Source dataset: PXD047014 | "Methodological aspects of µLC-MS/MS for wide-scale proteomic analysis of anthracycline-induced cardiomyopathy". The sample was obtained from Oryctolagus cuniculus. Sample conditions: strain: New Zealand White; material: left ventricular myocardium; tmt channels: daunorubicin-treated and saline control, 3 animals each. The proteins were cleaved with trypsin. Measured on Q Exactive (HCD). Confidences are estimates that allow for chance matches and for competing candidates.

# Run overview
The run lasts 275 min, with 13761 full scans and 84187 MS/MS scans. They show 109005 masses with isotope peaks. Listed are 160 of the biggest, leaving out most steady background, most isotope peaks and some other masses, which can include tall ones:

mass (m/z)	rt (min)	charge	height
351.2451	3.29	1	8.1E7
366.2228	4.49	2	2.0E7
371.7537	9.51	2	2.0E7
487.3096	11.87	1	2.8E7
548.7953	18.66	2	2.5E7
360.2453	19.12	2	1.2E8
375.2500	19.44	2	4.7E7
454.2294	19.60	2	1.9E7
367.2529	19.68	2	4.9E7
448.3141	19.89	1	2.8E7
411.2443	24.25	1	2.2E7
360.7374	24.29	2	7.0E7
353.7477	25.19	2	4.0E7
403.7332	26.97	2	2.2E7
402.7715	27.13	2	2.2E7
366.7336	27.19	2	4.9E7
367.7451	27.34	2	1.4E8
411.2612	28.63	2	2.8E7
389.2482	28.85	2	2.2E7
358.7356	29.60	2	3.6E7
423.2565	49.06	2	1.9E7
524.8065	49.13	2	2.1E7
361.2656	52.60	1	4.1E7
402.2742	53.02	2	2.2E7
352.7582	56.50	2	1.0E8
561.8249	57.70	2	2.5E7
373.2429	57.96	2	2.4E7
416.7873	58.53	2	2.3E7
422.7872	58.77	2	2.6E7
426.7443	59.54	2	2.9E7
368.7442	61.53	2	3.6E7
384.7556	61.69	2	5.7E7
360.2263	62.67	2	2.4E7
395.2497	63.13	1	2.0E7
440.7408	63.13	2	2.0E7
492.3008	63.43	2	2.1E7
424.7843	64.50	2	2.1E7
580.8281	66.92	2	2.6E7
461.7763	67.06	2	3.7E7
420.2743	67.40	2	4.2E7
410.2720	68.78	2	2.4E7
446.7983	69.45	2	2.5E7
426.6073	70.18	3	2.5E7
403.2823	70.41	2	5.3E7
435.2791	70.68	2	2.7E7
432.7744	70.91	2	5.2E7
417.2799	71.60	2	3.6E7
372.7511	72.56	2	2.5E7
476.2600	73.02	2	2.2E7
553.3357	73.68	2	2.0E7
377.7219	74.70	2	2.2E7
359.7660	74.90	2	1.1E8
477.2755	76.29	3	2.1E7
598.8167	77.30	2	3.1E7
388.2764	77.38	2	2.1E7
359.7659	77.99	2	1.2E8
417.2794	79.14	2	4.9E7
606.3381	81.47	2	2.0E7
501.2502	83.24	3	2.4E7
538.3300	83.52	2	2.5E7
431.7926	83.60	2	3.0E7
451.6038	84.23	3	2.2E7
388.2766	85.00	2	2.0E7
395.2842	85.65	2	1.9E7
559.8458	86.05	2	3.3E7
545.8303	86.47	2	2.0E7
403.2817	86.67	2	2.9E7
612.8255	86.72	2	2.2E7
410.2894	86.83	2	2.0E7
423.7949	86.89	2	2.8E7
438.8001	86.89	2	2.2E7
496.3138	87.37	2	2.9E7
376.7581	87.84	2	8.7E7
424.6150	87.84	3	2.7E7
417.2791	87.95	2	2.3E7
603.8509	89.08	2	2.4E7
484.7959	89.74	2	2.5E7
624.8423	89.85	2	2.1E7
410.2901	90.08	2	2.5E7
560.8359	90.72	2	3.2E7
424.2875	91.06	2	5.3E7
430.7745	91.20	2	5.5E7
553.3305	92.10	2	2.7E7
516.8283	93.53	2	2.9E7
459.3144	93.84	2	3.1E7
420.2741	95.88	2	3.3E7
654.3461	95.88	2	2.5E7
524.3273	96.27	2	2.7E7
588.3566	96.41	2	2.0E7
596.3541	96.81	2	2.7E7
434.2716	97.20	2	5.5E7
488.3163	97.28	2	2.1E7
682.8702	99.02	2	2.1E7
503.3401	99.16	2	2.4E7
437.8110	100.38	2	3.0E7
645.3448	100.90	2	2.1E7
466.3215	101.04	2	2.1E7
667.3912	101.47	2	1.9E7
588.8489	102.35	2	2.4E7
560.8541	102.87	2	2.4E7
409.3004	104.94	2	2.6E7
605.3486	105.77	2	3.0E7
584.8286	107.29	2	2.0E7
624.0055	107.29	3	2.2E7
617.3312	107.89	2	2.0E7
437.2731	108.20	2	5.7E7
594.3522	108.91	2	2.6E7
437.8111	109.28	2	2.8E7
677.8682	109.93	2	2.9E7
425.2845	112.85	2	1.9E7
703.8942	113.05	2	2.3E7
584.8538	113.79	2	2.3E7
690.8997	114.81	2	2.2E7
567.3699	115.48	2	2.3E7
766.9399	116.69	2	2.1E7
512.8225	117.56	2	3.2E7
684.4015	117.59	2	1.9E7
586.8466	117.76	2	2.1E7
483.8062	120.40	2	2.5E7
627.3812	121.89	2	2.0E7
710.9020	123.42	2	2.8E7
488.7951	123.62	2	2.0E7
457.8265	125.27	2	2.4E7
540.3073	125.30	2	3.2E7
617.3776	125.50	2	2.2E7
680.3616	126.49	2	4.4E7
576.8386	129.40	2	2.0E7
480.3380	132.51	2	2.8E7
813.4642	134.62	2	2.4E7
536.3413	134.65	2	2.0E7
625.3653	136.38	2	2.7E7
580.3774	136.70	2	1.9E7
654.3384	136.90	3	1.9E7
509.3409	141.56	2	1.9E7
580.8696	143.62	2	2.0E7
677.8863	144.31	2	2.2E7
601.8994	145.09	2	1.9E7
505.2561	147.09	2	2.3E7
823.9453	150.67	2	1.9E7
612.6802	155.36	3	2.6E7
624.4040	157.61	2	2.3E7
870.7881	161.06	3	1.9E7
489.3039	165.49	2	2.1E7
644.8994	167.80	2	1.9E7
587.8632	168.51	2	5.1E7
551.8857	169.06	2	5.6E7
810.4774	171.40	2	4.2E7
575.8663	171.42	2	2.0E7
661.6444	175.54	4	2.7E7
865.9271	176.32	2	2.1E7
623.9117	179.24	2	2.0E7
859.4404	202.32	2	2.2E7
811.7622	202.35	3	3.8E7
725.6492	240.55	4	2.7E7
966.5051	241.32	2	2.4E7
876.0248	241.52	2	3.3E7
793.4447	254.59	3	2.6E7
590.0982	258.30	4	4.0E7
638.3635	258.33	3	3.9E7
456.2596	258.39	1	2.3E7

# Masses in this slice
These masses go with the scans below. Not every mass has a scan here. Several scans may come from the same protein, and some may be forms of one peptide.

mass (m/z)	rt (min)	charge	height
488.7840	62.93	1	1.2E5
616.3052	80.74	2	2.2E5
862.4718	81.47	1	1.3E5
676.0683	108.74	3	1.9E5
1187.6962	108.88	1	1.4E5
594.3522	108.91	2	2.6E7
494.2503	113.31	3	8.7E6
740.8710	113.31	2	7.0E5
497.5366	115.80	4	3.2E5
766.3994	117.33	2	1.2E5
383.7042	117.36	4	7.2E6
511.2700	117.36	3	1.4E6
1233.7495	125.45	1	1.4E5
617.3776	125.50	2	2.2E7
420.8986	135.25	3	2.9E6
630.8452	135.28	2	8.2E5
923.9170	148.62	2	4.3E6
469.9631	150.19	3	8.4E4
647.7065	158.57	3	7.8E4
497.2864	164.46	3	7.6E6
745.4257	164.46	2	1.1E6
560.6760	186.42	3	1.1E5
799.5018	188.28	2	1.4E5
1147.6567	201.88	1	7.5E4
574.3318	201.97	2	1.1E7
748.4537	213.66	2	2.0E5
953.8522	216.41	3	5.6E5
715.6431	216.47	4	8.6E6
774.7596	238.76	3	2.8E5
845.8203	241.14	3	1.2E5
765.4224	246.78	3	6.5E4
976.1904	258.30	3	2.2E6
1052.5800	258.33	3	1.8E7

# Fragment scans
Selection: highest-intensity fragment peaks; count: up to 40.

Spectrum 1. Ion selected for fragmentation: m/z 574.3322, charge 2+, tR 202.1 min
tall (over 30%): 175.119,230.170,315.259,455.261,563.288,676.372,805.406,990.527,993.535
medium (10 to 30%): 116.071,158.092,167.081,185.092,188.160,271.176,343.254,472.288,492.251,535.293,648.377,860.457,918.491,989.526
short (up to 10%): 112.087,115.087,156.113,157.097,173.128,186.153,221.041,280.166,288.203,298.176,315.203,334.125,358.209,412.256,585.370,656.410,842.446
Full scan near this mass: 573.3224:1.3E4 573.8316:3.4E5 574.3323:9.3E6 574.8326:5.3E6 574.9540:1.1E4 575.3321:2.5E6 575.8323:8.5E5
Explained peaks:
  175.119 y1 +R
  288.203 y2 +L
  472.288 y4 +PS
  585.370 y5 +L
  656.410 y6 +A
  805.406 y7 +C(mmts)
  343.254 b1 +(tmt)-I
  492.251 b2 +C(mmts)
  563.288 b3 +A
  676.372 b4 +L
  860.457 b6 +PS
  158.092 y1-NH3
  271.176 y2-NH3
  358.209 y3-NH3
  455.261 y4-NH3
  842.446 b6-H2O
  315.259 a1
  535.293 a3
  648.377 a4
  157.097 PS-CO internal
  167.081 PS-H2O internal
  185.092 PS internal
  221.041 C(mmts)A internal
  280.166 LPS-H2O internal
  298.176 LPS internal
  334.125 C(mmts)AL internal
  112.087 immonium R-NH3
  230.170 cleaved tag
Hits:
- (tmt)-IC(mmts)ALPSLR (99%)
Protein: Albumin (ALB, P49065)

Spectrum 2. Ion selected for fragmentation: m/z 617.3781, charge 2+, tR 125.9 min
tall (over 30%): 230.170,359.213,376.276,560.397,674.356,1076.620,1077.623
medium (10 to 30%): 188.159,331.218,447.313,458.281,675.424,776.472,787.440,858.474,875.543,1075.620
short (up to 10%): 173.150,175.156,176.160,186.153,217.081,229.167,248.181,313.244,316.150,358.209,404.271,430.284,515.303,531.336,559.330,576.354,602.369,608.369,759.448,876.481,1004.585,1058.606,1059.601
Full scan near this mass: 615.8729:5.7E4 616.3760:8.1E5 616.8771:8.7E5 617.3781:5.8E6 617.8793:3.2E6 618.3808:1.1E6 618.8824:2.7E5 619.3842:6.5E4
Explained peaks:
  376.276 y1 +K(tmt)
  447.313 y2 +A
  560.397 y3 +L
  675.424 y4 +D
  776.472 y5 +T
  875.543 y6 +V
  359.213 b1 +(tmt)-E
  458.281 b2 +V
  559.330 b3 +T
  674.356 b4 +D
  787.440 b5 +L
  858.474 b6 +A
  759.448 y5-NH3
  331.218 a1
  430.284 a2
  531.336 a3
  608.369 prec-H2O++
  217.081 TD internal
  316.150 VTD internal
  230.170 cleaved tag
Hits:
- (tmt)-EVTDLAK(tmt) (99%)
Protein: Albumin (ALB, P49065)

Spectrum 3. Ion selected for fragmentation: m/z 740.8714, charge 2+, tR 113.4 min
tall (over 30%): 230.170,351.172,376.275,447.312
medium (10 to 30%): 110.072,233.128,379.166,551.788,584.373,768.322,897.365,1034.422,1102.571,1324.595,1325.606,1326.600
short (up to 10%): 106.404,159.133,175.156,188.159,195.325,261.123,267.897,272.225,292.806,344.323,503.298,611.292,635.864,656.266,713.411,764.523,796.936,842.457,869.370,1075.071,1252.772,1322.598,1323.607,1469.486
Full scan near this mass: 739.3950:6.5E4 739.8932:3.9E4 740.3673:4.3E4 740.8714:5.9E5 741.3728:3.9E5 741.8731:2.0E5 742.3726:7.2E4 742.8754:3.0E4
Explained peaks:
  376.275 y1 +K(tmt)
  447.312 y2 +A
  584.373 y3 +H
  713.411 y4 +E
  842.457 y5 +E
  1102.571 y7 +PY
  551.788 y7++
  379.166 b1 +(tmt)-C(mmts)
  768.322 b4 +PYE
  897.365 b5 +E
  1034.422 b6 +H
  351.172 a1
  611.292 a3
  869.370 a5
  233.128 PY-CO internal
  261.123 PY internal
  656.266 PYEEH internal
  110.072 immonium H
  230.170 cleaved tag
Hits:
- (tmt)-C(mmts)PYEEHAK(tmt) (99%)
Protein: Albumin (ALB, P49065)

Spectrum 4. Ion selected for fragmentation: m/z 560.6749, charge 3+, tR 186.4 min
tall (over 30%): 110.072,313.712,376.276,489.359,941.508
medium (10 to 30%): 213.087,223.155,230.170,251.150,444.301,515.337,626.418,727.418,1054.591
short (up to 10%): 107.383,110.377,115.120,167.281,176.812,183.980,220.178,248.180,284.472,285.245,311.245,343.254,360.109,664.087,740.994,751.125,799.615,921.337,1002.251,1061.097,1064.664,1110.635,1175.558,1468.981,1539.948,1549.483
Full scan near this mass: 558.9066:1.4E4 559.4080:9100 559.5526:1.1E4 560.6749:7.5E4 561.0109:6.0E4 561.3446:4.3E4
Explained peaks:
  376.276 y1 +K(tmt)
  489.359 y2 +L
  626.418 y3 +H
  313.712 y3++
  343.254 b1 +(tmt)-L
  444.301 b2 +T
  515.337 b3 +A
  727.418 b5 +PD
  941.508 b7 +VD
  1054.591 b8 +L
  213.087 PD internal
  223.155 LH-CO internal
  251.150 LH internal
  110.072 immonium H
  230.170 cleaved tag
Hits:
- (tmt)-LTAPDVDLHLK(tmt) (99%)
Protein: AHNAK nucleoprotein (A0A5F9CJ13)

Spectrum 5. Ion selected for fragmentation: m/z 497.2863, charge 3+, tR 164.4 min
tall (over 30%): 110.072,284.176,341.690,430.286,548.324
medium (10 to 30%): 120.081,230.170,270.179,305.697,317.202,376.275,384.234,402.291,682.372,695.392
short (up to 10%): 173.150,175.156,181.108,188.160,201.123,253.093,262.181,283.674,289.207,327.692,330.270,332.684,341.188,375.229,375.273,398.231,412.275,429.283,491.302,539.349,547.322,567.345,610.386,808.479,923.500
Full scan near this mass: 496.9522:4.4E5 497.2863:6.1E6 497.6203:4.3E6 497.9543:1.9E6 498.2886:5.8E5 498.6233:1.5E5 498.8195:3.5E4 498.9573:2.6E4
Explained peaks:
  376.275 y1 +K(tmt)
  491.302 y2 +D
  548.324 y3 +G
  695.392 y4 +F
  808.479 y5 +I
  923.500 y6 +D
  317.202 b1 +(tmt)-S
  430.286 b2 +L
  567.345 b3 +H
  284.176 b3++
  682.372 b4 +D
  341.690 b4++
  398.231 b5++ +I
  412.275 b2-H2O
  332.684 b4-H2O++
  289.207 a1
  402.291 a2
  539.349 a3
  253.093 HD internal
  110.072 immonium H
  120.081 immonium F
  230.170 cleaved tag
Hits:
- (tmt)-SLHDIFGDK(tmt) (99%)
Protein: Albumin (ALB, P49065)

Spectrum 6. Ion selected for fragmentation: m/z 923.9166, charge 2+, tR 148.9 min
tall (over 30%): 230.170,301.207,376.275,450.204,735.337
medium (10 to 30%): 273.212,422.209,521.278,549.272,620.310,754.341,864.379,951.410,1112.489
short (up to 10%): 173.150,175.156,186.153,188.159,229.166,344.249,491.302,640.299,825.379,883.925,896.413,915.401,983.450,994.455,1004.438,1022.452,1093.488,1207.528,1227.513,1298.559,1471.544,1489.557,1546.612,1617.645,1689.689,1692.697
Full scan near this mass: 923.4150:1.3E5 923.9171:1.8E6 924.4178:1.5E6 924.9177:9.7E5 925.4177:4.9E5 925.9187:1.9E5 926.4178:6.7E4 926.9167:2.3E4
Explained peaks:
  376.275 y1 +K(tmt)
  491.302 y2 +D
  640.299 y3 +C(mmts)
  754.341 y4 +N
  825.379 y5 +A
  896.413 y6 +A
  983.450 y7 +S
  1112.489 y8 +E
  1227.513 y9 +D
  1298.559 y10 +A
  1546.612 y12 +C(mmts)V
  301.207 b1 +(tmt)-A
  450.204 b2 +C(mmts)
  549.272 b3 +V
  620.310 b4 +A
  735.337 b5 +D
  864.379 b6 +E
  951.410 b7 +S
  1022.452 b8 +A
  1093.488 b9 +A
  1207.528 b10 +N
  1471.544 b12 +C(mmts)D
  1004.438 b8-H2O
  273.212 a1
  422.209 a2
  521.278 a3
  994.455 a8
  915.401 prec-NH3++
  230.170 cleaved tag
Hits:
- (tmt)-AC(mmts)VADESAANC(mmts)DK(tmt) (99%)
Protein: Albumin (ALB, P49065)

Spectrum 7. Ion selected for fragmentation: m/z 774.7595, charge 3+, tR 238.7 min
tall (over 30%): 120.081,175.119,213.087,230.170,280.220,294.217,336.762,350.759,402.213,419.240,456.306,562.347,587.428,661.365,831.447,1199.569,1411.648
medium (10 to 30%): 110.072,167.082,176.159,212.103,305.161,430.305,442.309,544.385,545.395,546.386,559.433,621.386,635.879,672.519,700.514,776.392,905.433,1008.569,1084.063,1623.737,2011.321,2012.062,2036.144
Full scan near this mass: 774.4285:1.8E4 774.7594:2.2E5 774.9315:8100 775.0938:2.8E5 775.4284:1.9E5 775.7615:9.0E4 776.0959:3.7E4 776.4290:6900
Explained peaks:
  175.119 y1 +R
  419.240 y3 +PF
  661.365 y5 +LE
  776.392 y6 +D
  905.433 y7 +E
  1199.569 y9 +FF
  1411.648 y11 +PD
  587.428 b1 +(tmt)-K(tmt)
  294.217 b1++
  700.514 b2 +I
  350.759 b2++
  456.306 b4++ +PN
  562.347 b6++ +PD
  635.879 b7++ +F
  831.447 b10++ +FED
  305.161 y2-NH3
  402.213 y3-NH3
  559.433 a1
  672.519 a2
  212.103 PN internal
  213.087 PD internal
  120.081 immonium F
  230.170 cleaved tag
Hits:
- (tmt)-K(tmt)IPNPDFFEDLEPFR (99%)
Protein: Calnexin (CANX, G1U6H0)

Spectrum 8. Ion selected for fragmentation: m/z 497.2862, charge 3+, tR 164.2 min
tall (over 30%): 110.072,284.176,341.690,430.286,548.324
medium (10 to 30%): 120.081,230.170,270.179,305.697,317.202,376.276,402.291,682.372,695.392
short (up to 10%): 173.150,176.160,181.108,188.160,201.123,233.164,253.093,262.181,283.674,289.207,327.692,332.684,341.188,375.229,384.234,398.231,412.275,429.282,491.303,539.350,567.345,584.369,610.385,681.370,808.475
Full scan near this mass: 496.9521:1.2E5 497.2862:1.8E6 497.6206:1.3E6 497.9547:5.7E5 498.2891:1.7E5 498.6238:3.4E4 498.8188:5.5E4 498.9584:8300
Same precursor as scan 5 and at about the same time. The peaks in common include scan 5's b4, b4++, b5++, y1, y2, y3, y4 and y5.
Explained peaks:
  376.276 y1 +K(tmt)
  491.303 y2 +D
  548.324 y3 +G
  695.392 y4 +F
  808.475 y5 +I
  317.202 b1 +(tmt)-S
  430.286 b2 +L
  567.345 b3 +H
  284.176 b3++
  682.372 b4 +D
  341.690 b4++
  398.231 b5++ +I
  412.275 b2-H2O
  332.684 b4-H2O++
  289.207 a1
  402.291 a2
  539.350 a3
  253.093 HD internal
  110.072 immonium H
  120.081 immonium F
  230.170 cleaved tag
Hits:
- (tmt)-SLHDIFGDK(tmt) (99%)
Protein: Albumin (ALB, P49065)

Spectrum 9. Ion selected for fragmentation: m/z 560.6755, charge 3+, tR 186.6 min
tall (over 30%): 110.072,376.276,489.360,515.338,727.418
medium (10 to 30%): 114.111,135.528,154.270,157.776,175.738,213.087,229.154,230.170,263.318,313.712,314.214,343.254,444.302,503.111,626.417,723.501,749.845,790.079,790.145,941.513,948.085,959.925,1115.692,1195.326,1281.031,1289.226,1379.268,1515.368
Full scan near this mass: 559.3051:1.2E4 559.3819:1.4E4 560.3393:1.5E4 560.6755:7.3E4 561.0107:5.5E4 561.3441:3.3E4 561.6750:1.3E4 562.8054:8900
The same precursor as scan 4 and at about the same time. The peaks in common include that scan's b2, b3, b5, b7, y1, y2, y3 and y3++.
Explained peaks:
  376.276 y1 +K(tmt)
  489.360 y2 +L
  626.417 y3 +H
  313.712 y3++
  343.254 b1 +(tmt)-L
  444.302 b2 +T
  515.338 b3 +A
  727.418 b5 +PD
  941.513 b7 +VD
  213.087 PD internal
  110.072 immonium H
  230.170 cleaved tag
Hits:
- (tmt)-LTAPDVDLHLK(tmt) (99%)
Protein: AHNAK nucleoprotein (A0A5F9CJ13)

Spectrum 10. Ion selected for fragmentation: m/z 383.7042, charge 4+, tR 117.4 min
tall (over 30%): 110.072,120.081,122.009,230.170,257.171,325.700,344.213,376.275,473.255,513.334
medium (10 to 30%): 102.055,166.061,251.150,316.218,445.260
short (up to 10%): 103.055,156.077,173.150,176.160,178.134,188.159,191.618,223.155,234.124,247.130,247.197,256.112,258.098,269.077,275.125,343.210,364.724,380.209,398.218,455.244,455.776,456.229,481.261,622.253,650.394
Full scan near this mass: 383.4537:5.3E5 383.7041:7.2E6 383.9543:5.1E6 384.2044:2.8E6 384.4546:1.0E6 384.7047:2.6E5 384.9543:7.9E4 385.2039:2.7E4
Explained peaks:
  376.275 y1 +K(tmt)
  513.334 y2 +H
  257.171 y2++
  650.394 y3 +H
  325.700 y3++
  455.776 y5++ +FL
  344.213 b1 +(tmt)-N
  473.255 b2 +E
  622.253 b3 +C(mmts)
  455.244 b2-H2O
  456.229 b2-NH3
  316.218 a1
  445.260 a2
  223.155 LH-CO internal
  247.130 HH-CO internal
  251.150 LH internal
  275.125 HH internal
  398.218 FLH internal
  102.055 immonium E
  110.072 immonium H
  120.081 immonium F
  230.170 cleaved tag
Hits:
- (tmt)-NEC(mmts)FLHHK(tmt) (99%)
Protein: Albumin (ALB, P49065)

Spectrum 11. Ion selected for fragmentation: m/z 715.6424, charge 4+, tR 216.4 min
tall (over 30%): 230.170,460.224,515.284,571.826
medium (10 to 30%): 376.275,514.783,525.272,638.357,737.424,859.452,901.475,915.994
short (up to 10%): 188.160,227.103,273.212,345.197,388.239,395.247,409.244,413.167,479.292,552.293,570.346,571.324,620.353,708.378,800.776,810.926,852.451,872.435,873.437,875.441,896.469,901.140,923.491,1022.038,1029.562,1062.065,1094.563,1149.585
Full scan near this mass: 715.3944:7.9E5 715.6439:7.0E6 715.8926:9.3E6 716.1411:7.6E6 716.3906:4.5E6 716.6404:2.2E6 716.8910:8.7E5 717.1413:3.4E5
Explained peaks:
  376.275 y1 +K(tmt)
  525.272 y2 +C(mmts)
  638.357 y3 +L
  737.424 y4 +V
  852.451 y5 +D
  923.491 y6 +A
  1149.585 y8 +PE
  810.926 y12++
  859.452 y13++ +P
  915.994 y14++ +L
  1022.038 y16++ +PD
  800.776 y17+++ +K(tmt)
  345.197 b1 +(tmt)-D
  460.224 b2 +D
  409.244 b3++ +K(tmt)
  1029.562 b5 +PD
  515.284 b5++
  571.826 b6++ +L
  620.353 b7++ +P
  1062.065 b15++
  708.378 b15+++
  227.103 PE internal
  413.167 PEAD internal
  570.346 DK(tmt)P internal
  230.170 cleaved tag
Hits:
- (tmt)-DDK(tmt)PDLPPFARPEADVLC(mmts)K(tmt) (99%)
Protein: Albumin (ALB, P49065)

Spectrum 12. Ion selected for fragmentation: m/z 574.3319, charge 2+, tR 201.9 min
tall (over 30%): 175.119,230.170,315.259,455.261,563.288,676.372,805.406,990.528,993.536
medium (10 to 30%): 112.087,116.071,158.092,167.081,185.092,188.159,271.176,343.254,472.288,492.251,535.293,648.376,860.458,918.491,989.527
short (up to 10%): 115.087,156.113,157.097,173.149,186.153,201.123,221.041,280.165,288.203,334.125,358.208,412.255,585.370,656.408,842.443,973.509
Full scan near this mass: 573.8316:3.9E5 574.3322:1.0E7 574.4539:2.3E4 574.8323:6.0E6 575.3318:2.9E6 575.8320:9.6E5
The same precursor as scan 1 and at about the same time. The peaks in common include that scan's b4, b6, y1, y2, y4, y5, y6 and y7.
Explained peaks:
  175.119 y1 +R
  288.203 y2 +L
  472.288 y4 +PS
  585.370 y5 +L
  656.408 y6 +A
  805.406 y7 +C(mmts)
  343.254 b1 +(tmt)-I
  492.251 b2 +C(mmts)
  563.288 b3 +A
  676.372 b4 +L
  860.458 b6 +PS
  158.092 y1-NH3
  271.176 y2-NH3
  358.208 y3-NH3
  455.261 y4-NH3
  842.443 b6-H2O
  315.259 a1
  535.293 a3
  648.376 a4
  157.097 PS-CO internal
  167.081 PS-H2O internal
  185.092 PS internal
  201.123 SL internal
  221.041 C(mmts)A internal
  334.125 C(mmts)AL internal
  112.087 immonium R-NH3
  230.170 cleaved tag
Hits:
- (tmt)-IC(mmts)ALPSLR (99%)
Protein: Albumin (ALB, P49065)

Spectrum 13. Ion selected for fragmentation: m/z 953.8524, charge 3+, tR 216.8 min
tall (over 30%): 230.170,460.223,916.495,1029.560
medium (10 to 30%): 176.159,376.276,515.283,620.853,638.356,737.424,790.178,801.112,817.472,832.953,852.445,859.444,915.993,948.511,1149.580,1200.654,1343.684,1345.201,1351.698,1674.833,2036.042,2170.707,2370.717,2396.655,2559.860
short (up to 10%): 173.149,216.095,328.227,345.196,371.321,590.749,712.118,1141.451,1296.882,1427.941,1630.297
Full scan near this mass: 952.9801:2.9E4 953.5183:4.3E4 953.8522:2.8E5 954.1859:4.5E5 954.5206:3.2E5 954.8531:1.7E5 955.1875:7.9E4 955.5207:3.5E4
Same neutral mass as scan 11, at another charge and at about the same time. The peaks in common include that scan's b5++, y1, y3, y4, y5, y8, y13++ and y14++.
Explained peaks:
  376.276 y1 +K(tmt)
  638.356 y3 +LC(mmts)
  737.424 y4 +V
  852.445 y5 +D
  1149.580 y8 +PEA
  859.444 y13++
  915.993 y14++ +L
  1200.654 y17++ +K(tmt)PD
  345.196 b1 +(tmt)-D
  460.223 b2 +D
  817.472 b3 +K(tmt)
  1029.560 b5 +PD
  515.283 b5++
  230.170 cleaved tag
  916.495 y14++ isotope
Hits:
- (tmt)-DDK(tmt)PDLPPFARPEADVLC(mmts)K(tmt) (99%)
Protein: Albumin (ALB, P49065)

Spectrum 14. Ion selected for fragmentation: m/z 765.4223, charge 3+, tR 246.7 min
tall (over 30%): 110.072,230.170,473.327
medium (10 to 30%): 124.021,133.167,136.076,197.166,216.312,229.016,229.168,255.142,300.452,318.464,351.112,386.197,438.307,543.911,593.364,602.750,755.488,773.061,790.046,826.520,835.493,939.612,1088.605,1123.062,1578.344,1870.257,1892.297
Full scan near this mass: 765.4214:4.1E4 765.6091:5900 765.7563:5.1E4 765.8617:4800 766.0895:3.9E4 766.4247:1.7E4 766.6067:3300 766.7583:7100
Explained peaks:
  473.327 y2 +PK(tmt)
  835.493 y5 +TFN
  755.488 b5
  826.520 b6 +A
  939.612 b7 +L
  1088.605 b8 +C(mmts)
  110.072 immonium H
  136.076 immonium Y
  230.170 cleaved tag
Hits:
- (tmt)-LILADALC(mmts)YAHTFNPK(tmt) (90%)
Protein: Cytosol aminopeptidase (LAP3, G1SFP0)

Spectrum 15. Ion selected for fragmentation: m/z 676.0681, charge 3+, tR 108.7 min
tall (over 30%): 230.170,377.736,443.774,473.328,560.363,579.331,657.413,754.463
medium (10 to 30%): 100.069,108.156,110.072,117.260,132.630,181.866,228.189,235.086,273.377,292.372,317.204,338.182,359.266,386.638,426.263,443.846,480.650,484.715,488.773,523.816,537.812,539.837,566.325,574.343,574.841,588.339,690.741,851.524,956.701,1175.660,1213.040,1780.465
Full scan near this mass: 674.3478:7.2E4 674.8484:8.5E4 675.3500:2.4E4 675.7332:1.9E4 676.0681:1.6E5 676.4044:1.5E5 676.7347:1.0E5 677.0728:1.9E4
Explained peaks:
  473.328 y2 +PK(tmt)
  560.363 y3 +S
  657.413 y4 +P
  754.463 y5 +P
  377.736 y5++
  851.524 y6 +P
  426.263 y6++
  317.204 b1 +(tmt)-S
  443.774 b4++ +K(tmt)PD
  537.812 b6++ +TS
  1175.660 b7 +T
  588.339 b7++
  579.331 b7-H2O++
  230.170 cleaved tag
Hits:
- (tmt)-SK(tmt)PDTSTPPPSPK(tmt) (99%)
Protein: Calnexin (CANX, G1U6H0)

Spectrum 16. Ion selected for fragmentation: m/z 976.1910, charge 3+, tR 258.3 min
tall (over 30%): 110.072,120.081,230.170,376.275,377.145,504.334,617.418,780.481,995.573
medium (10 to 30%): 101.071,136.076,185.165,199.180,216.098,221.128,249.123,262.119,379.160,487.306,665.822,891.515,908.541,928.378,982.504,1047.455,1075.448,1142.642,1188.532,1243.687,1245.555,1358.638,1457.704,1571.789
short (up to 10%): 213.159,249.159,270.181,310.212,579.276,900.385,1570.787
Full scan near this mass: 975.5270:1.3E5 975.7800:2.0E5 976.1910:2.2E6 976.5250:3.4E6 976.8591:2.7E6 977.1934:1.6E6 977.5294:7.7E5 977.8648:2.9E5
Explained peaks:
  376.275 y1 +K(tmt)
  504.334 y2 +Q
  617.418 y3 +L
  780.481 y4 +Y
  908.541 y5 +Q
  995.573 y6 +S
  1142.642 y7 +F
  1243.687 y8 +T
  262.119 b2 +FN
  377.145 b3 +D
  928.378 b8
  1075.448 b9 +F
  1188.532 b10 +I
  1245.555 b11 +G
  1358.638 b12 +L
  1457.704 b13 +V
  1570.787 b14 +L
  487.306 y2-NH3
  891.515 y5-NH3
  900.385 a8
  1047.455 a9
  185.165 LV-CO internal
  213.159 LV internal
  216.098 SQ internal
  221.128 TF-CO internal
  249.123 TF internal
  270.181 GLV internal
  379.160 SQY internal
  101.071 immonium Q
  110.072 immonium H
  120.081 immonium F
  136.076 immonium Y
  230.170 cleaved tag
  1571.789 b14 isotope
Hits:
- FNDVGEEHFIGLVLITFSQYLQK(tmt) (99%)
Protein: Albumin (ALB, P49065)

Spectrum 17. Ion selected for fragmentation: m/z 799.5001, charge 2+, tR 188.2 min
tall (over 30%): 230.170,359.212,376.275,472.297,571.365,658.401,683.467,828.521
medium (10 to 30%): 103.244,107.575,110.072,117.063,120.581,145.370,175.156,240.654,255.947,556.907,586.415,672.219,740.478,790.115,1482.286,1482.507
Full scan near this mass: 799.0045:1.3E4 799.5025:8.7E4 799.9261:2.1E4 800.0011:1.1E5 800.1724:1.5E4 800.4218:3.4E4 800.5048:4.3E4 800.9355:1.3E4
Explained peaks:
  376.275 y1 +K(tmt)
  586.415 y3 +PL
  683.467 y4 +P
  359.212 b1 +(tmt)-E
  472.297 b2 +I
  571.365 b3 +V
  658.401 b4 +S
  230.170 cleaved tag
Hits:
- (tmt)-EIVSISGPPLK(tmt) (99%)
Protein: Cytosol aminopeptidase (LAP3, G1SFP0)

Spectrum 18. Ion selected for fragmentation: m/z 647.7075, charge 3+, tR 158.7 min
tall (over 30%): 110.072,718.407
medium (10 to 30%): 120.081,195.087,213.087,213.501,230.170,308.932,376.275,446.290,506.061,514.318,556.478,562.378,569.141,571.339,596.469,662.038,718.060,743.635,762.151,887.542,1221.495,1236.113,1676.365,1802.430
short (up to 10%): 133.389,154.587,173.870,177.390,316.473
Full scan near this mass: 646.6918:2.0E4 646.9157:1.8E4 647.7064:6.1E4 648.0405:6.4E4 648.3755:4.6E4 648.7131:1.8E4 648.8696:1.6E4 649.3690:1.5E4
Explained peaks:
  376.275 y1 +K(tmt)
  562.378 y3 +SV
  887.542 y6 +PDI
  514.318 b4
  571.339 b5 +G
  718.407 b6 +F
  195.087 HG internal
  213.087 PD internal
  110.072 immonium H
  120.081 immonium F
  230.170 cleaved tag
Hits:
- (tmt)-GAGVGFHGAAPDISVK(tmt) (80%)
Protein: AHNAK nucleoprotein (A0A5F9CJ13), if the peptide is right

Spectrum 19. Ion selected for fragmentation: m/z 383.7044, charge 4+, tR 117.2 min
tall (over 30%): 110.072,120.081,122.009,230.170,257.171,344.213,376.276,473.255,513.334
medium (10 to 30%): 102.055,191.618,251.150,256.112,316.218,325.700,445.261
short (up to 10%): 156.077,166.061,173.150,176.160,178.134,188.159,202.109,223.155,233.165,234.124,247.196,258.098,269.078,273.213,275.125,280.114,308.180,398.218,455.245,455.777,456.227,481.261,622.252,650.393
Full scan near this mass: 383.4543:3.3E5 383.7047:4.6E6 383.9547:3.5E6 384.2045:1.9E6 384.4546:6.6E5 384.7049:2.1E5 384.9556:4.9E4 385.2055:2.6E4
Same precursor as scan 10 and at about the same time. The peaks in common include that scan's b2, b3, y1, y2, y2++, y3, y3++ and y5++.
Explained peaks:
  376.276 y1 +K(tmt)
  513.334 y2 +H
  257.171 y2++
  650.393 y3 +H
  325.700 y3++
  455.777 y5++ +FL
  344.213 b1 +(tmt)-N
  473.255 b2 +E
  622.252 b3 +C(mmts)
  455.245 b2-H2O
  456.227 b2-NH3
  316.218 a1
  445.261 a2
  223.155 LH-CO internal
  251.150 LH internal
  275.125 HH internal
  398.218 FLH internal
  102.055 immonium E
  110.072 immonium H
  120.081 immonium F
  230.170 cleaved tag
Hits:
- (tmt)-NEC(mmts)FLHHK(tmt) (99%)
Protein: Albumin (ALB, P49065)

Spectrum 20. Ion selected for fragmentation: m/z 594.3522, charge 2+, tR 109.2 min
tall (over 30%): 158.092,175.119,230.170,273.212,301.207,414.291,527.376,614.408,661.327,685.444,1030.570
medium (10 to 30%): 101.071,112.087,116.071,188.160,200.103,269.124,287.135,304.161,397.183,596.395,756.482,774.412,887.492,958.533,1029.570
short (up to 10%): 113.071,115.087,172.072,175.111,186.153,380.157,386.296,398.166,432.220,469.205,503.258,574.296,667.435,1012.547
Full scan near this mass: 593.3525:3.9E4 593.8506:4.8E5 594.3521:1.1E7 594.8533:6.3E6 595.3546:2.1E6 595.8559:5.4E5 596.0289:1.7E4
Explained peaks:
  175.119 y1 +R
  304.161 y2 +E
  432.220 y3 +Q
  503.258 y4 +A
  574.296 y5 +A
  661.327 y6 +S
  774.412 y7 +I
  887.492 y8 +L
  301.207 b1 +(tmt)-A
  414.291 b2 +L
  527.376 b3 +I
  614.408 b4 +S
  685.444 b5 +A
  756.482 b6 +A
  158.092 y1-NH3
  287.135 y2-NH3
  596.395 b4-H2O
  667.435 b5-H2O
  273.212 a1
  386.296 a2
  200.103 AQ internal
  101.071 immonium Q
  112.087 immonium R-NH3
  230.170 cleaved tag
Hits:
- (tmt)-ALISAAQER (99%)
Protein: a variant or close relative of Albumin (ALB, P49065)

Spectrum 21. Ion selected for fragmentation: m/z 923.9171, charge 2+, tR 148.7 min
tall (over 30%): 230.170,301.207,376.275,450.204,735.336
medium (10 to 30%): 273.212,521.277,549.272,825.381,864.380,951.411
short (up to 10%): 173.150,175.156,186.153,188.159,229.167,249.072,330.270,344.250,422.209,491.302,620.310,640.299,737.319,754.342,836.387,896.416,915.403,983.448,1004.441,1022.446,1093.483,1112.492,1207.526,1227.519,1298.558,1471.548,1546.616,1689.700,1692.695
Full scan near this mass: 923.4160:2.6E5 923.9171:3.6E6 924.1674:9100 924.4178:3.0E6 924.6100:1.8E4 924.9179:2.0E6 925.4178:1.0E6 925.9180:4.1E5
Same precursor as scan 6 and at about the same time. Shared peaks include scan 6's y4, y5, y6, y7, y8, y9, y10 and y12.
Explained peaks:
  376.275 y1 +K(tmt)
  491.302 y2 +D
  640.299 y3 +C(mmts)
  754.342 y4 +N
  825.381 y5 +A
  896.416 y6 +A
  983.448 y7 +S
  1112.492 y8 +E
  1227.519 y9 +D
  1298.558 y10 +A
  1546.616 y12 +C(mmts)V
  301.207 b1 +(tmt)-A
  450.204 b2 +C(mmts)
  549.272 b3 +V
  620.310 b4 +A
  735.336 b5 +D
  864.380 b6 +E
  951.411 b7 +S
  1022.446 b8 +A
  1093.483 b9 +A
  1207.526 b10 +N
  1471.548 b12 +C(mmts)D
  737.319 y4-NH3
  1004.441 b8-H2O
  273.212 a1
  422.209 a2
  521.277 a3
  836.387 a6
  915.403 prec-NH3++
  249.072 C(mmts)V internal
  230.170 cleaved tag
Hits:
- (tmt)-AC(mmts)VADESAANC(mmts)DK(tmt) (99%)
Protein: Albumin (ALB, P49065)

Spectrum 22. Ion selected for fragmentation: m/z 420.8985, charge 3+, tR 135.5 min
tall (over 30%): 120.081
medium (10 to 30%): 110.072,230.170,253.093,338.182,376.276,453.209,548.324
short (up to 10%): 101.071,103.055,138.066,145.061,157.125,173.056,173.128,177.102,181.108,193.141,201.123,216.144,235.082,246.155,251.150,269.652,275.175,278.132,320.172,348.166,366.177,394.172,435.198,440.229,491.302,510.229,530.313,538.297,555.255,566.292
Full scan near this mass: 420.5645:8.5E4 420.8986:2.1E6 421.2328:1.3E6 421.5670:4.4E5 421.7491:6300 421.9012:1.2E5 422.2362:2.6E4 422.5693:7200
Compared with scan 8, the neutral mass is about 229.16 Da lighter. Recurring here: scan 8's y1, y2 and y3. Shifted by that mass: that scan's b2 to 201.123, b3 to 338.182, b4 to 453.209.
Explained peaks:
  376.276 y1 +K(tmt)
  491.302 y2 +D
  246.155 y2++
  548.324 y3 +G
  201.123 b2 +SL
  338.182 b3 +H
  453.209 b4 +D
  566.292 b5 +I
  530.313 y3-H2O
  320.172 b3-H2O
  435.198 b4-H2O
  173.128 a2
  538.297 a5
  145.061 GD-CO internal
  173.056 GD internal
  251.150 LH internal
  253.093 HD internal
  366.177 LHD internal
  110.072 immonium H
  120.081 immonium F
  230.170 cleaved tag
Hits:
- SLHDIFGDK(tmt) (99%)
Protein: Albumin (ALB, P49065)

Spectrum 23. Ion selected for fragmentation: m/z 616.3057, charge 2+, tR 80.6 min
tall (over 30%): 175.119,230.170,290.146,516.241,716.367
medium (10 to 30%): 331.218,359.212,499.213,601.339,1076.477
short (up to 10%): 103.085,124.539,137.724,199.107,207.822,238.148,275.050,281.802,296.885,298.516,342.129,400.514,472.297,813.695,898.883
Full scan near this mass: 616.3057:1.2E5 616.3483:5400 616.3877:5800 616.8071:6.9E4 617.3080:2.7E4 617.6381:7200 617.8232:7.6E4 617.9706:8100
Explained peaks:
  175.119 y1 +R
  290.146 y2 +D
  516.241 y4 +PE
  359.212 b1 +(tmt)-E
  472.297 b2 +I
  601.339 b3 +E
  716.367 b4 +D
  499.213 y4-NH3
  331.218 a1
  342.129 EDP internal
  230.170 cleaved tag
Hits:
- (tmt)-EIEDPEDR (99%)
Protein: Calnexin (CANX, G1U6H0)

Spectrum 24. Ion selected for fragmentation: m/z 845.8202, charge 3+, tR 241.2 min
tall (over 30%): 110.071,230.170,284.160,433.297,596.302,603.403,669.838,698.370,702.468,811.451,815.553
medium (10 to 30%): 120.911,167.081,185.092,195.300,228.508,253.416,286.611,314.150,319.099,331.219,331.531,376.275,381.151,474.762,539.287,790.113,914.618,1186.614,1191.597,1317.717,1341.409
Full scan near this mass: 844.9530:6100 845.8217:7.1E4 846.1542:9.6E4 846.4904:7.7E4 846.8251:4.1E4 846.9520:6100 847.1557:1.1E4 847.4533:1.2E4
Explained peaks:
  376.275 y1 +K(tmt)
  433.297 y2 +G
  603.403 y4 +GL
  702.468 y5 +V
  815.553 y6 +I
  914.618 y7 +V
  331.219 b1 +(tmt)-T
  698.370 b4 +FYG
  811.451 b5 +L
  474.762 b6++ +H
  1191.597 b8 +QD
  596.302 b8++
  669.838 b9++ +F
  167.081 PS-H2O internal
  185.092 PS internal
  284.160 PSV internal
  381.151 HQD internal
  110.071 immonium H
  230.170 cleaved tag
Hits:
- (tmt)-TFYGLHQDFPSVVIVGLGK(tmt) (99%)
Protein: Cytosol aminopeptidase (LAP3, G1SFP0)

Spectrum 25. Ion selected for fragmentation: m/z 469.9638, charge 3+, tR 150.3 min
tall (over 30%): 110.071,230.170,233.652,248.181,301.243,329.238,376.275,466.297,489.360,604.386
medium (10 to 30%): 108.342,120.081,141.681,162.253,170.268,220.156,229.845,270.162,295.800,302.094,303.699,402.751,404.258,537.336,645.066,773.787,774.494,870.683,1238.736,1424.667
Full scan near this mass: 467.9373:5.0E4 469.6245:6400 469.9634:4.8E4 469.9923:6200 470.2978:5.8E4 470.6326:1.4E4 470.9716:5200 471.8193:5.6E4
Explained peaks:
  376.275 y1 +K(tmt)
  489.360 y2 +L
  604.386 y3 +D
  774.494 y5 +GL
  329.238 b1 +(tmt)-V
  466.297 b2 +H
  233.652 b2++
  537.336 b3 +A
  402.751 b6++ +PGL
  301.243 a1
  110.071 immonium H
  230.170 cleaved tag
Hits:
- (tmt)-VHAPGLDLK(tmt) (99%)
Protein: AHNAK nucleoprotein (A0A5F9CJ13)

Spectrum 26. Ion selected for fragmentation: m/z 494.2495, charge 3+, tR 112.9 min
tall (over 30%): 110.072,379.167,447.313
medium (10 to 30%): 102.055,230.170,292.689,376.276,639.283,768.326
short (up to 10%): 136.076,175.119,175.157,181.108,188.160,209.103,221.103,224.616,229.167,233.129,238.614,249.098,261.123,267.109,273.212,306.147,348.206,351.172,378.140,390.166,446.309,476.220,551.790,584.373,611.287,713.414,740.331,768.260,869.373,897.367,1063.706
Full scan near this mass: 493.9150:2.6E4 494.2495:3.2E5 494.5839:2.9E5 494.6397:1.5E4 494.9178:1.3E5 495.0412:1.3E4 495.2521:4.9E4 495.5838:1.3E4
Same neutral mass as scan 3, in a different charge state. Recurring here: scan 3's b1, b4, b5, y1, y2, y3, y4 and y7++.
Explained peaks:
  376.276 y1 +K(tmt)
  447.313 y2 +A
  584.373 y3 +H
  292.689 y3++
  713.414 y4 +E
  551.790 y7++ +PYE
  379.167 b1 +(tmt)-C(mmts)
  476.220 b2 +P
  639.283 b3 +Y
  768.326 b4 +E
  897.367 b5 +E
  348.206 y4-H2O++
  351.172 a1
  611.287 a3
  740.331 a4
  869.373 a5
  181.108 HA-CO internal
  209.103 HA internal
  233.129 PY-CO internal
  249.098 EH-H2O internal
  261.123 PY internal
  267.109 EH internal
  390.166 PYE internal
  102.055 immonium E
  110.072 immonium H
  136.076 immonium Y
  230.170 cleaved tag
Hits:
- (tmt)-C(mmts)PYEEHAK(tmt) (99%)
Protein: Albumin (ALB, P49065)

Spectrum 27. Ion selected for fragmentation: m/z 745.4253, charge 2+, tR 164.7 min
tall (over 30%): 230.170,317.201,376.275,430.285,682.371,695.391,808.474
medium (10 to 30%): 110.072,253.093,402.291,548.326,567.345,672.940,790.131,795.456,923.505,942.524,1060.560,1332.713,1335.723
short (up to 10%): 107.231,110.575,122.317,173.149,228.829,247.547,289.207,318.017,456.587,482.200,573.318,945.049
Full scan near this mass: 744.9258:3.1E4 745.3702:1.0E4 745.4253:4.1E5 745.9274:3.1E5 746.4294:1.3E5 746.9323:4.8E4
Same neutral mass as scan 8, in a different charge state and at about the same time. Recurring here: scan 8's b1, b2, b3, b4, y1, y3, y4 and y5.
Explained peaks:
  376.275 y1 +K(tmt)
  548.326 y3 +GD
  695.391 y4 +F
  808.474 y5 +I
  923.505 y6 +D
  1060.560 y7 +H
  317.201 b1 +(tmt)-S
  430.285 b2 +L
  567.345 b3 +H
  682.371 b4 +D
  795.456 b5 +I
  942.524 b6 +F
  289.207 a1
  402.291 a2
  253.093 HD internal
  110.072 immonium H
  230.170 cleaved tag
Hits:
- (tmt)-SLHDIFGDK(tmt) (99%)
Protein: Albumin (ALB, P49065)

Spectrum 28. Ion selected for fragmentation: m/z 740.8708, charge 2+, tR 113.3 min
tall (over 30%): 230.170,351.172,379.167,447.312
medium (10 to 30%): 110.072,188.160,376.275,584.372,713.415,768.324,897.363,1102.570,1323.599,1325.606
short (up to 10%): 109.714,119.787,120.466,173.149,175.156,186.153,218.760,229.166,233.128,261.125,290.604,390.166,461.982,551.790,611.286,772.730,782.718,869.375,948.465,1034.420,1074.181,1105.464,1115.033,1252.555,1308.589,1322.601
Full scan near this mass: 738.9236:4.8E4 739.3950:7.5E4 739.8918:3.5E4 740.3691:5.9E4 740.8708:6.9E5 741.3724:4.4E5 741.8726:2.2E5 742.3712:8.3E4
The same neutral mass as scan 26, in a different charge state and at about the same time. Shared peaks include that scan's b1, b4, b5, y1, y2, y3, y4 and y7++.
Explained peaks:
  376.275 y1 +K(tmt)
  447.312 y2 +A
  584.372 y3 +H
  713.415 y4 +E
  1102.570 y7 +PYE
  551.790 y7++
  379.167 b1 +(tmt)-C(mmts)
  768.324 b4 +PYE
  897.363 b5 +E
  1034.420 b6 +H
  1105.464 b7 +A
  351.172 a1
  611.286 a3
  869.375 a5
  233.128 PY-CO internal
  261.125 PY internal
  390.166 PYE internal
  110.072 immonium H
  230.170 cleaved tag
Hits:
- (tmt)-C(mmts)PYEEHAK(tmt) (99%)
Protein: Albumin (ALB, P49065)

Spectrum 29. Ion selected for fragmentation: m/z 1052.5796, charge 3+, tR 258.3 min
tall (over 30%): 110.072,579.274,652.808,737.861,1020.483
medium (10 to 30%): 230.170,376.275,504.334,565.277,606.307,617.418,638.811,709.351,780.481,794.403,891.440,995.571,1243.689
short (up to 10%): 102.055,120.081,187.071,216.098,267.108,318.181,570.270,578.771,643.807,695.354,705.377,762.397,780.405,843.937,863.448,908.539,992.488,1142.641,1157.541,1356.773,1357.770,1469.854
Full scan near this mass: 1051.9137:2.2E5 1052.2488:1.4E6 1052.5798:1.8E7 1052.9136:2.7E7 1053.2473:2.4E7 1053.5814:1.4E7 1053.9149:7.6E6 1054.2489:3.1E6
Compared with scan 16, this peptide measures about 229.17 Da heavier. Recurring here: scan 16's y1, y2, y3, y4, y5, y6, y7 and y8. Moved by the same mass: that scan's b3 to 606.307, b8 to 1157.541.
Explained peaks:
  376.275 y1 +K(tmt)
  504.334 y2 +Q
  617.418 y3 +L
  780.481 y4 +Y
  908.539 y5 +Q
  995.571 y6 +S
  1142.641 y7 +F
  1243.689 y8 +T
  1356.773 y9 +I
  1469.854 y10 +L
  606.307 b3 +(tmt)-FND
  705.377 b4 +V
  762.397 b5 +G
  891.440 b6 +E
  1020.483 b7 +E
  1157.541 b8 +H
  579.274 b8++
  652.808 b9++ +F
  709.351 b10++ +I
  737.861 b11++ +G
  794.403 b12++ +L
  843.937 b13++ +V
  570.270 b8-H2O++
  643.807 b9-H2O++
  863.448 a6
  992.488 a7
  187.071 GE internal
  216.098 SQ internal
  267.108 EH internal
  318.181 FIG internal
  102.055 immonium E
  110.072 immonium H
  120.081 immonium F
  230.170 cleaved tag
  1357.770 y9 isotope
Hits:
- (tmt)-FNDVGEEHFIGLVLITFSQYLQK(tmt) (99%)
Protein: Albumin (ALB, P49065)

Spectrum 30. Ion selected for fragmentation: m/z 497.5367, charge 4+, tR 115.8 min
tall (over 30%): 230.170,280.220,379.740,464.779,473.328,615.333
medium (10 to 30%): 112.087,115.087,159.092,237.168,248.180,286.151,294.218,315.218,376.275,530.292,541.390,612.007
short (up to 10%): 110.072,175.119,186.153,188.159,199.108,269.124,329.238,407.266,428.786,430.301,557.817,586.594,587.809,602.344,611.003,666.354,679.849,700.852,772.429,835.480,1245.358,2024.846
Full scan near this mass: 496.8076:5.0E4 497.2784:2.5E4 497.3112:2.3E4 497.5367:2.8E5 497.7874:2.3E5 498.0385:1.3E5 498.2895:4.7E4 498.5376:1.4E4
Explained peaks:
  376.275 y1 +K(tmt)
  473.328 y2 +P
  237.168 y2++
  315.218 y3++ +R
  379.740 y4++ +E
  530.292 y6++ +WD
  587.809 y7++ +D
  700.852 y9++ +PE
  294.218 b1++ +(tmt)-K(tmt)
  407.266 b3++ +PE
  464.779 b4++ +D
  557.817 b5++ +W
  615.333 b6++ +D
  679.849 b7++ +E
  286.151 ER internal
  112.087 immonium R-NH3
  159.092 immonium W
  230.170 cleaved tag
Hits:
- (tmt)-K(tmt)PEDWDERPK(tmt) (99%)
Protein: Calnexin (CANX, G1U6H0)

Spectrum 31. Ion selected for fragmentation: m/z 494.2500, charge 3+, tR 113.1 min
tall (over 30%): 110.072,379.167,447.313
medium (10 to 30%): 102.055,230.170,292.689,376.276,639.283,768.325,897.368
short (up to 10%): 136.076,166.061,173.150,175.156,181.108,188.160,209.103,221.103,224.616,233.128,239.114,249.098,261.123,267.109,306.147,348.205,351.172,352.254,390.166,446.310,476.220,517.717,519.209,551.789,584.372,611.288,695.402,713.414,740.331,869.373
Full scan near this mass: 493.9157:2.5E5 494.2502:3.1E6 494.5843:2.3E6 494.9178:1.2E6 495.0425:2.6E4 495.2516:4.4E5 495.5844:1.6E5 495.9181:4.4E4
Same neutral mass as scan 3, at another charge and at about the same time. The peaks in common include that scan's b1, b4, b5, y1, y2, y3, y4 and y7++.
Explained peaks:
  376.276 y1 +K(tmt)
  447.313 y2 +A
  584.372 y3 +H
  292.689 y3++
  713.414 y4 +E
  551.789 y7++ +PYE
  379.167 b1 +(tmt)-C(mmts)
  476.220 b2 +P
  639.283 b3 +Y
  768.325 b4 +E
  897.368 b5 +E
  517.717 b6++ +H
  695.402 y4-H2O
  348.205 y4-H2O++
  351.172 a1
  611.288 a3
  740.331 a4
  869.373 a5
  181.108 HA-CO internal
  209.103 HA internal
  233.128 PY-CO internal
  239.114 EH-CO internal
  249.098 EH-H2O internal
  261.123 PY internal
  267.109 EH internal
  390.166 PYE internal
  519.209 PYEE internal
  102.055 immonium E
  110.072 immonium H
  136.076 immonium Y
  230.170 cleaved tag
Hits:
- (tmt)-C(mmts)PYEEHAK(tmt) (99%)
Protein: Albumin (ALB, P49065)

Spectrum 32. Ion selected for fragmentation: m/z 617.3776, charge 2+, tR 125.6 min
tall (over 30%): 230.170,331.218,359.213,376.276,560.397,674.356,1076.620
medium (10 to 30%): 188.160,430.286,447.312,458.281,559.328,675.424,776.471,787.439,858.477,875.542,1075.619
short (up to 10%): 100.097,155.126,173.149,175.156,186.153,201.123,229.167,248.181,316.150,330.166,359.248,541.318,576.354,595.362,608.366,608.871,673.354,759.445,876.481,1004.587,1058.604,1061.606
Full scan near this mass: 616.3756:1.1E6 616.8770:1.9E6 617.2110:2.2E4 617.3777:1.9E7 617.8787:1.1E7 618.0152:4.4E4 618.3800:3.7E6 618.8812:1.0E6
Same precursor as scan 2 and at about the same time. The peaks in common include scan 2's b5, b6, y1, y2, y3, y4, y5 and y6.
Explained peaks:
  376.276 y1 +K(tmt)
  447.312 y2 +A
  560.397 y3 +L
  675.424 y4 +D
  776.471 y5 +T
  875.542 y6 +V
  359.213 b1 +(tmt)-E
  458.281 b2 +V
  559.328 b3 +T
  674.356 b4 +D
  787.439 b5 +L
  858.477 b6 +A
  359.248 y1-NH3
  759.445 y5-NH3
  541.318 b3-H2O
  331.218 a1
  430.286 a2
  608.366 prec-H2O++
  201.123 VT internal
  316.150 VTD internal
  330.166 TDL internal
  230.170 cleaved tag
  608.871 prec-H2O++ isotope
Hits:
- (tmt)-EVTDLAK(tmt) (99%)
Protein: Albumin (ALB, P49065)

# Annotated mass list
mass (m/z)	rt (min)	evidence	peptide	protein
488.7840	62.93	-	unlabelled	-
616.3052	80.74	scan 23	(tmt)-EIEDPEDR	CANX
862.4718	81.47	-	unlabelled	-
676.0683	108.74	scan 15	(tmt)-SK(tmt)PDTSTPPPSPK(tmt)	CANX
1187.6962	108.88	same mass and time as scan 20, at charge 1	(tmt)-ALISAAQER	a variant or close relative of ALB
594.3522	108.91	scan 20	(tmt)-ALISAAQER	a variant or close relative of ALB
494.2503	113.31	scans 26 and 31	(tmt)-C(mmts)PYEEHAK(tmt)	ALB
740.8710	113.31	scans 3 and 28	(tmt)-C(mmts)PYEEHAK(tmt)	ALB
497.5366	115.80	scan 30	(tmt)-K(tmt)PEDWDERPK(tmt)	CANX
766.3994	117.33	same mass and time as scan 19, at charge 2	(tmt)-NEC(mmts)FLHHK(tmt)	ALB
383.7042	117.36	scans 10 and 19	(tmt)-NEC(mmts)FLHHK(tmt)	ALB
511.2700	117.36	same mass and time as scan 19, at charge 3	(tmt)-NEC(mmts)FLHHK(tmt)	ALB
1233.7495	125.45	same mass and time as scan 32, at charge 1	(tmt)-EVTDLAK(tmt)	ALB
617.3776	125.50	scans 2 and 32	(tmt)-EVTDLAK(tmt)	ALB
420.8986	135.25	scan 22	SLHDIFGDK(tmt)	ALB
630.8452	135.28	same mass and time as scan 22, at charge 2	SLHDIFGDK(tmt)	ALB
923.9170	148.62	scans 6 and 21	(tmt)-AC(mmts)VADESAANC(mmts)DK(tmt)	ALB
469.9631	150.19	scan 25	(tmt)-VHAPGLDLK(tmt)	AHNAK nucleoprotein (A0A5F9CJ13)
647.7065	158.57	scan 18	(tmt)-GAGVGFHGAAPDISVK(tmt) (uncertain)	AHNAK nucleoprotein (A0A5F9CJ13), if the peptide is right
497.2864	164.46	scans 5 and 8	(tmt)-SLHDIFGDK(tmt)	ALB
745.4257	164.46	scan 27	(tmt)-SLHDIFGDK(tmt)	ALB
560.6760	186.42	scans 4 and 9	(tmt)-LTAPDVDLHLK(tmt)	AHNAK nucleoprotein (A0A5F9CJ13)
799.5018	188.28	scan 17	(tmt)-EIVSISGPPLK(tmt)	LAP3
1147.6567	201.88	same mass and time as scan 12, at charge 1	(tmt)-IC(mmts)ALPSLR	ALB
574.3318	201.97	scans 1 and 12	(tmt)-IC(mmts)ALPSLR	ALB
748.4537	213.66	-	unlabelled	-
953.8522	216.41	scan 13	(tmt)-DDK(tmt)PDLPPFARPEADVLC(mmts)K(tmt)	ALB
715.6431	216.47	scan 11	(tmt)-DDK(tmt)PDLPPFARPEADVLC(mmts)K(tmt)	ALB
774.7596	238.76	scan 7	(tmt)-K(tmt)IPNPDFFEDLEPFR	CANX
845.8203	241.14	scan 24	(tmt)-TFYGLHQDFPSVVIVGLGK(tmt)	LAP3
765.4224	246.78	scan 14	(tmt)-LILADALC(mmts)YAHTFNPK(tmt)	LAP3
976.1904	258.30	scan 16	FNDVGEEHFIGLVLITFSQYLQK(tmt)	ALB
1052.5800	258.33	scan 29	(tmt)-FNDVGEEHFIGLVLITFSQYLQK(tmt)	ALB

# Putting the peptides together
- Scans 1, 2, 3, 5, 6, 8, 10, 11, 12, 13, 16, 19, 20, 21, 22, 26, 27, 28, 29, 31 and 32: 9 peptides of Albumin (ALB, P49065) or of its close relatives.
- Scans 4, 9 and 25: 2 peptides of AHNAK nucleoprotein (A0A5F9CJ13). These scans cover residues 334-344 and 621-629 of its 1128 residues. Scan 18 may belong here too.
- Scans 7, 15, 23 and 30: 4 peptides of Calnexin (CANX, G1U6H0). These scans cover residues 47-59, 277-294 and 403-417 of its 622 residues.
- Scans 14, 17 and 24: 3 peptides of Cytosol aminopeptidase (LAP3, G1SFP0). These scans cover residues 69-79, 85-103 and 369-384 of its 519 residues.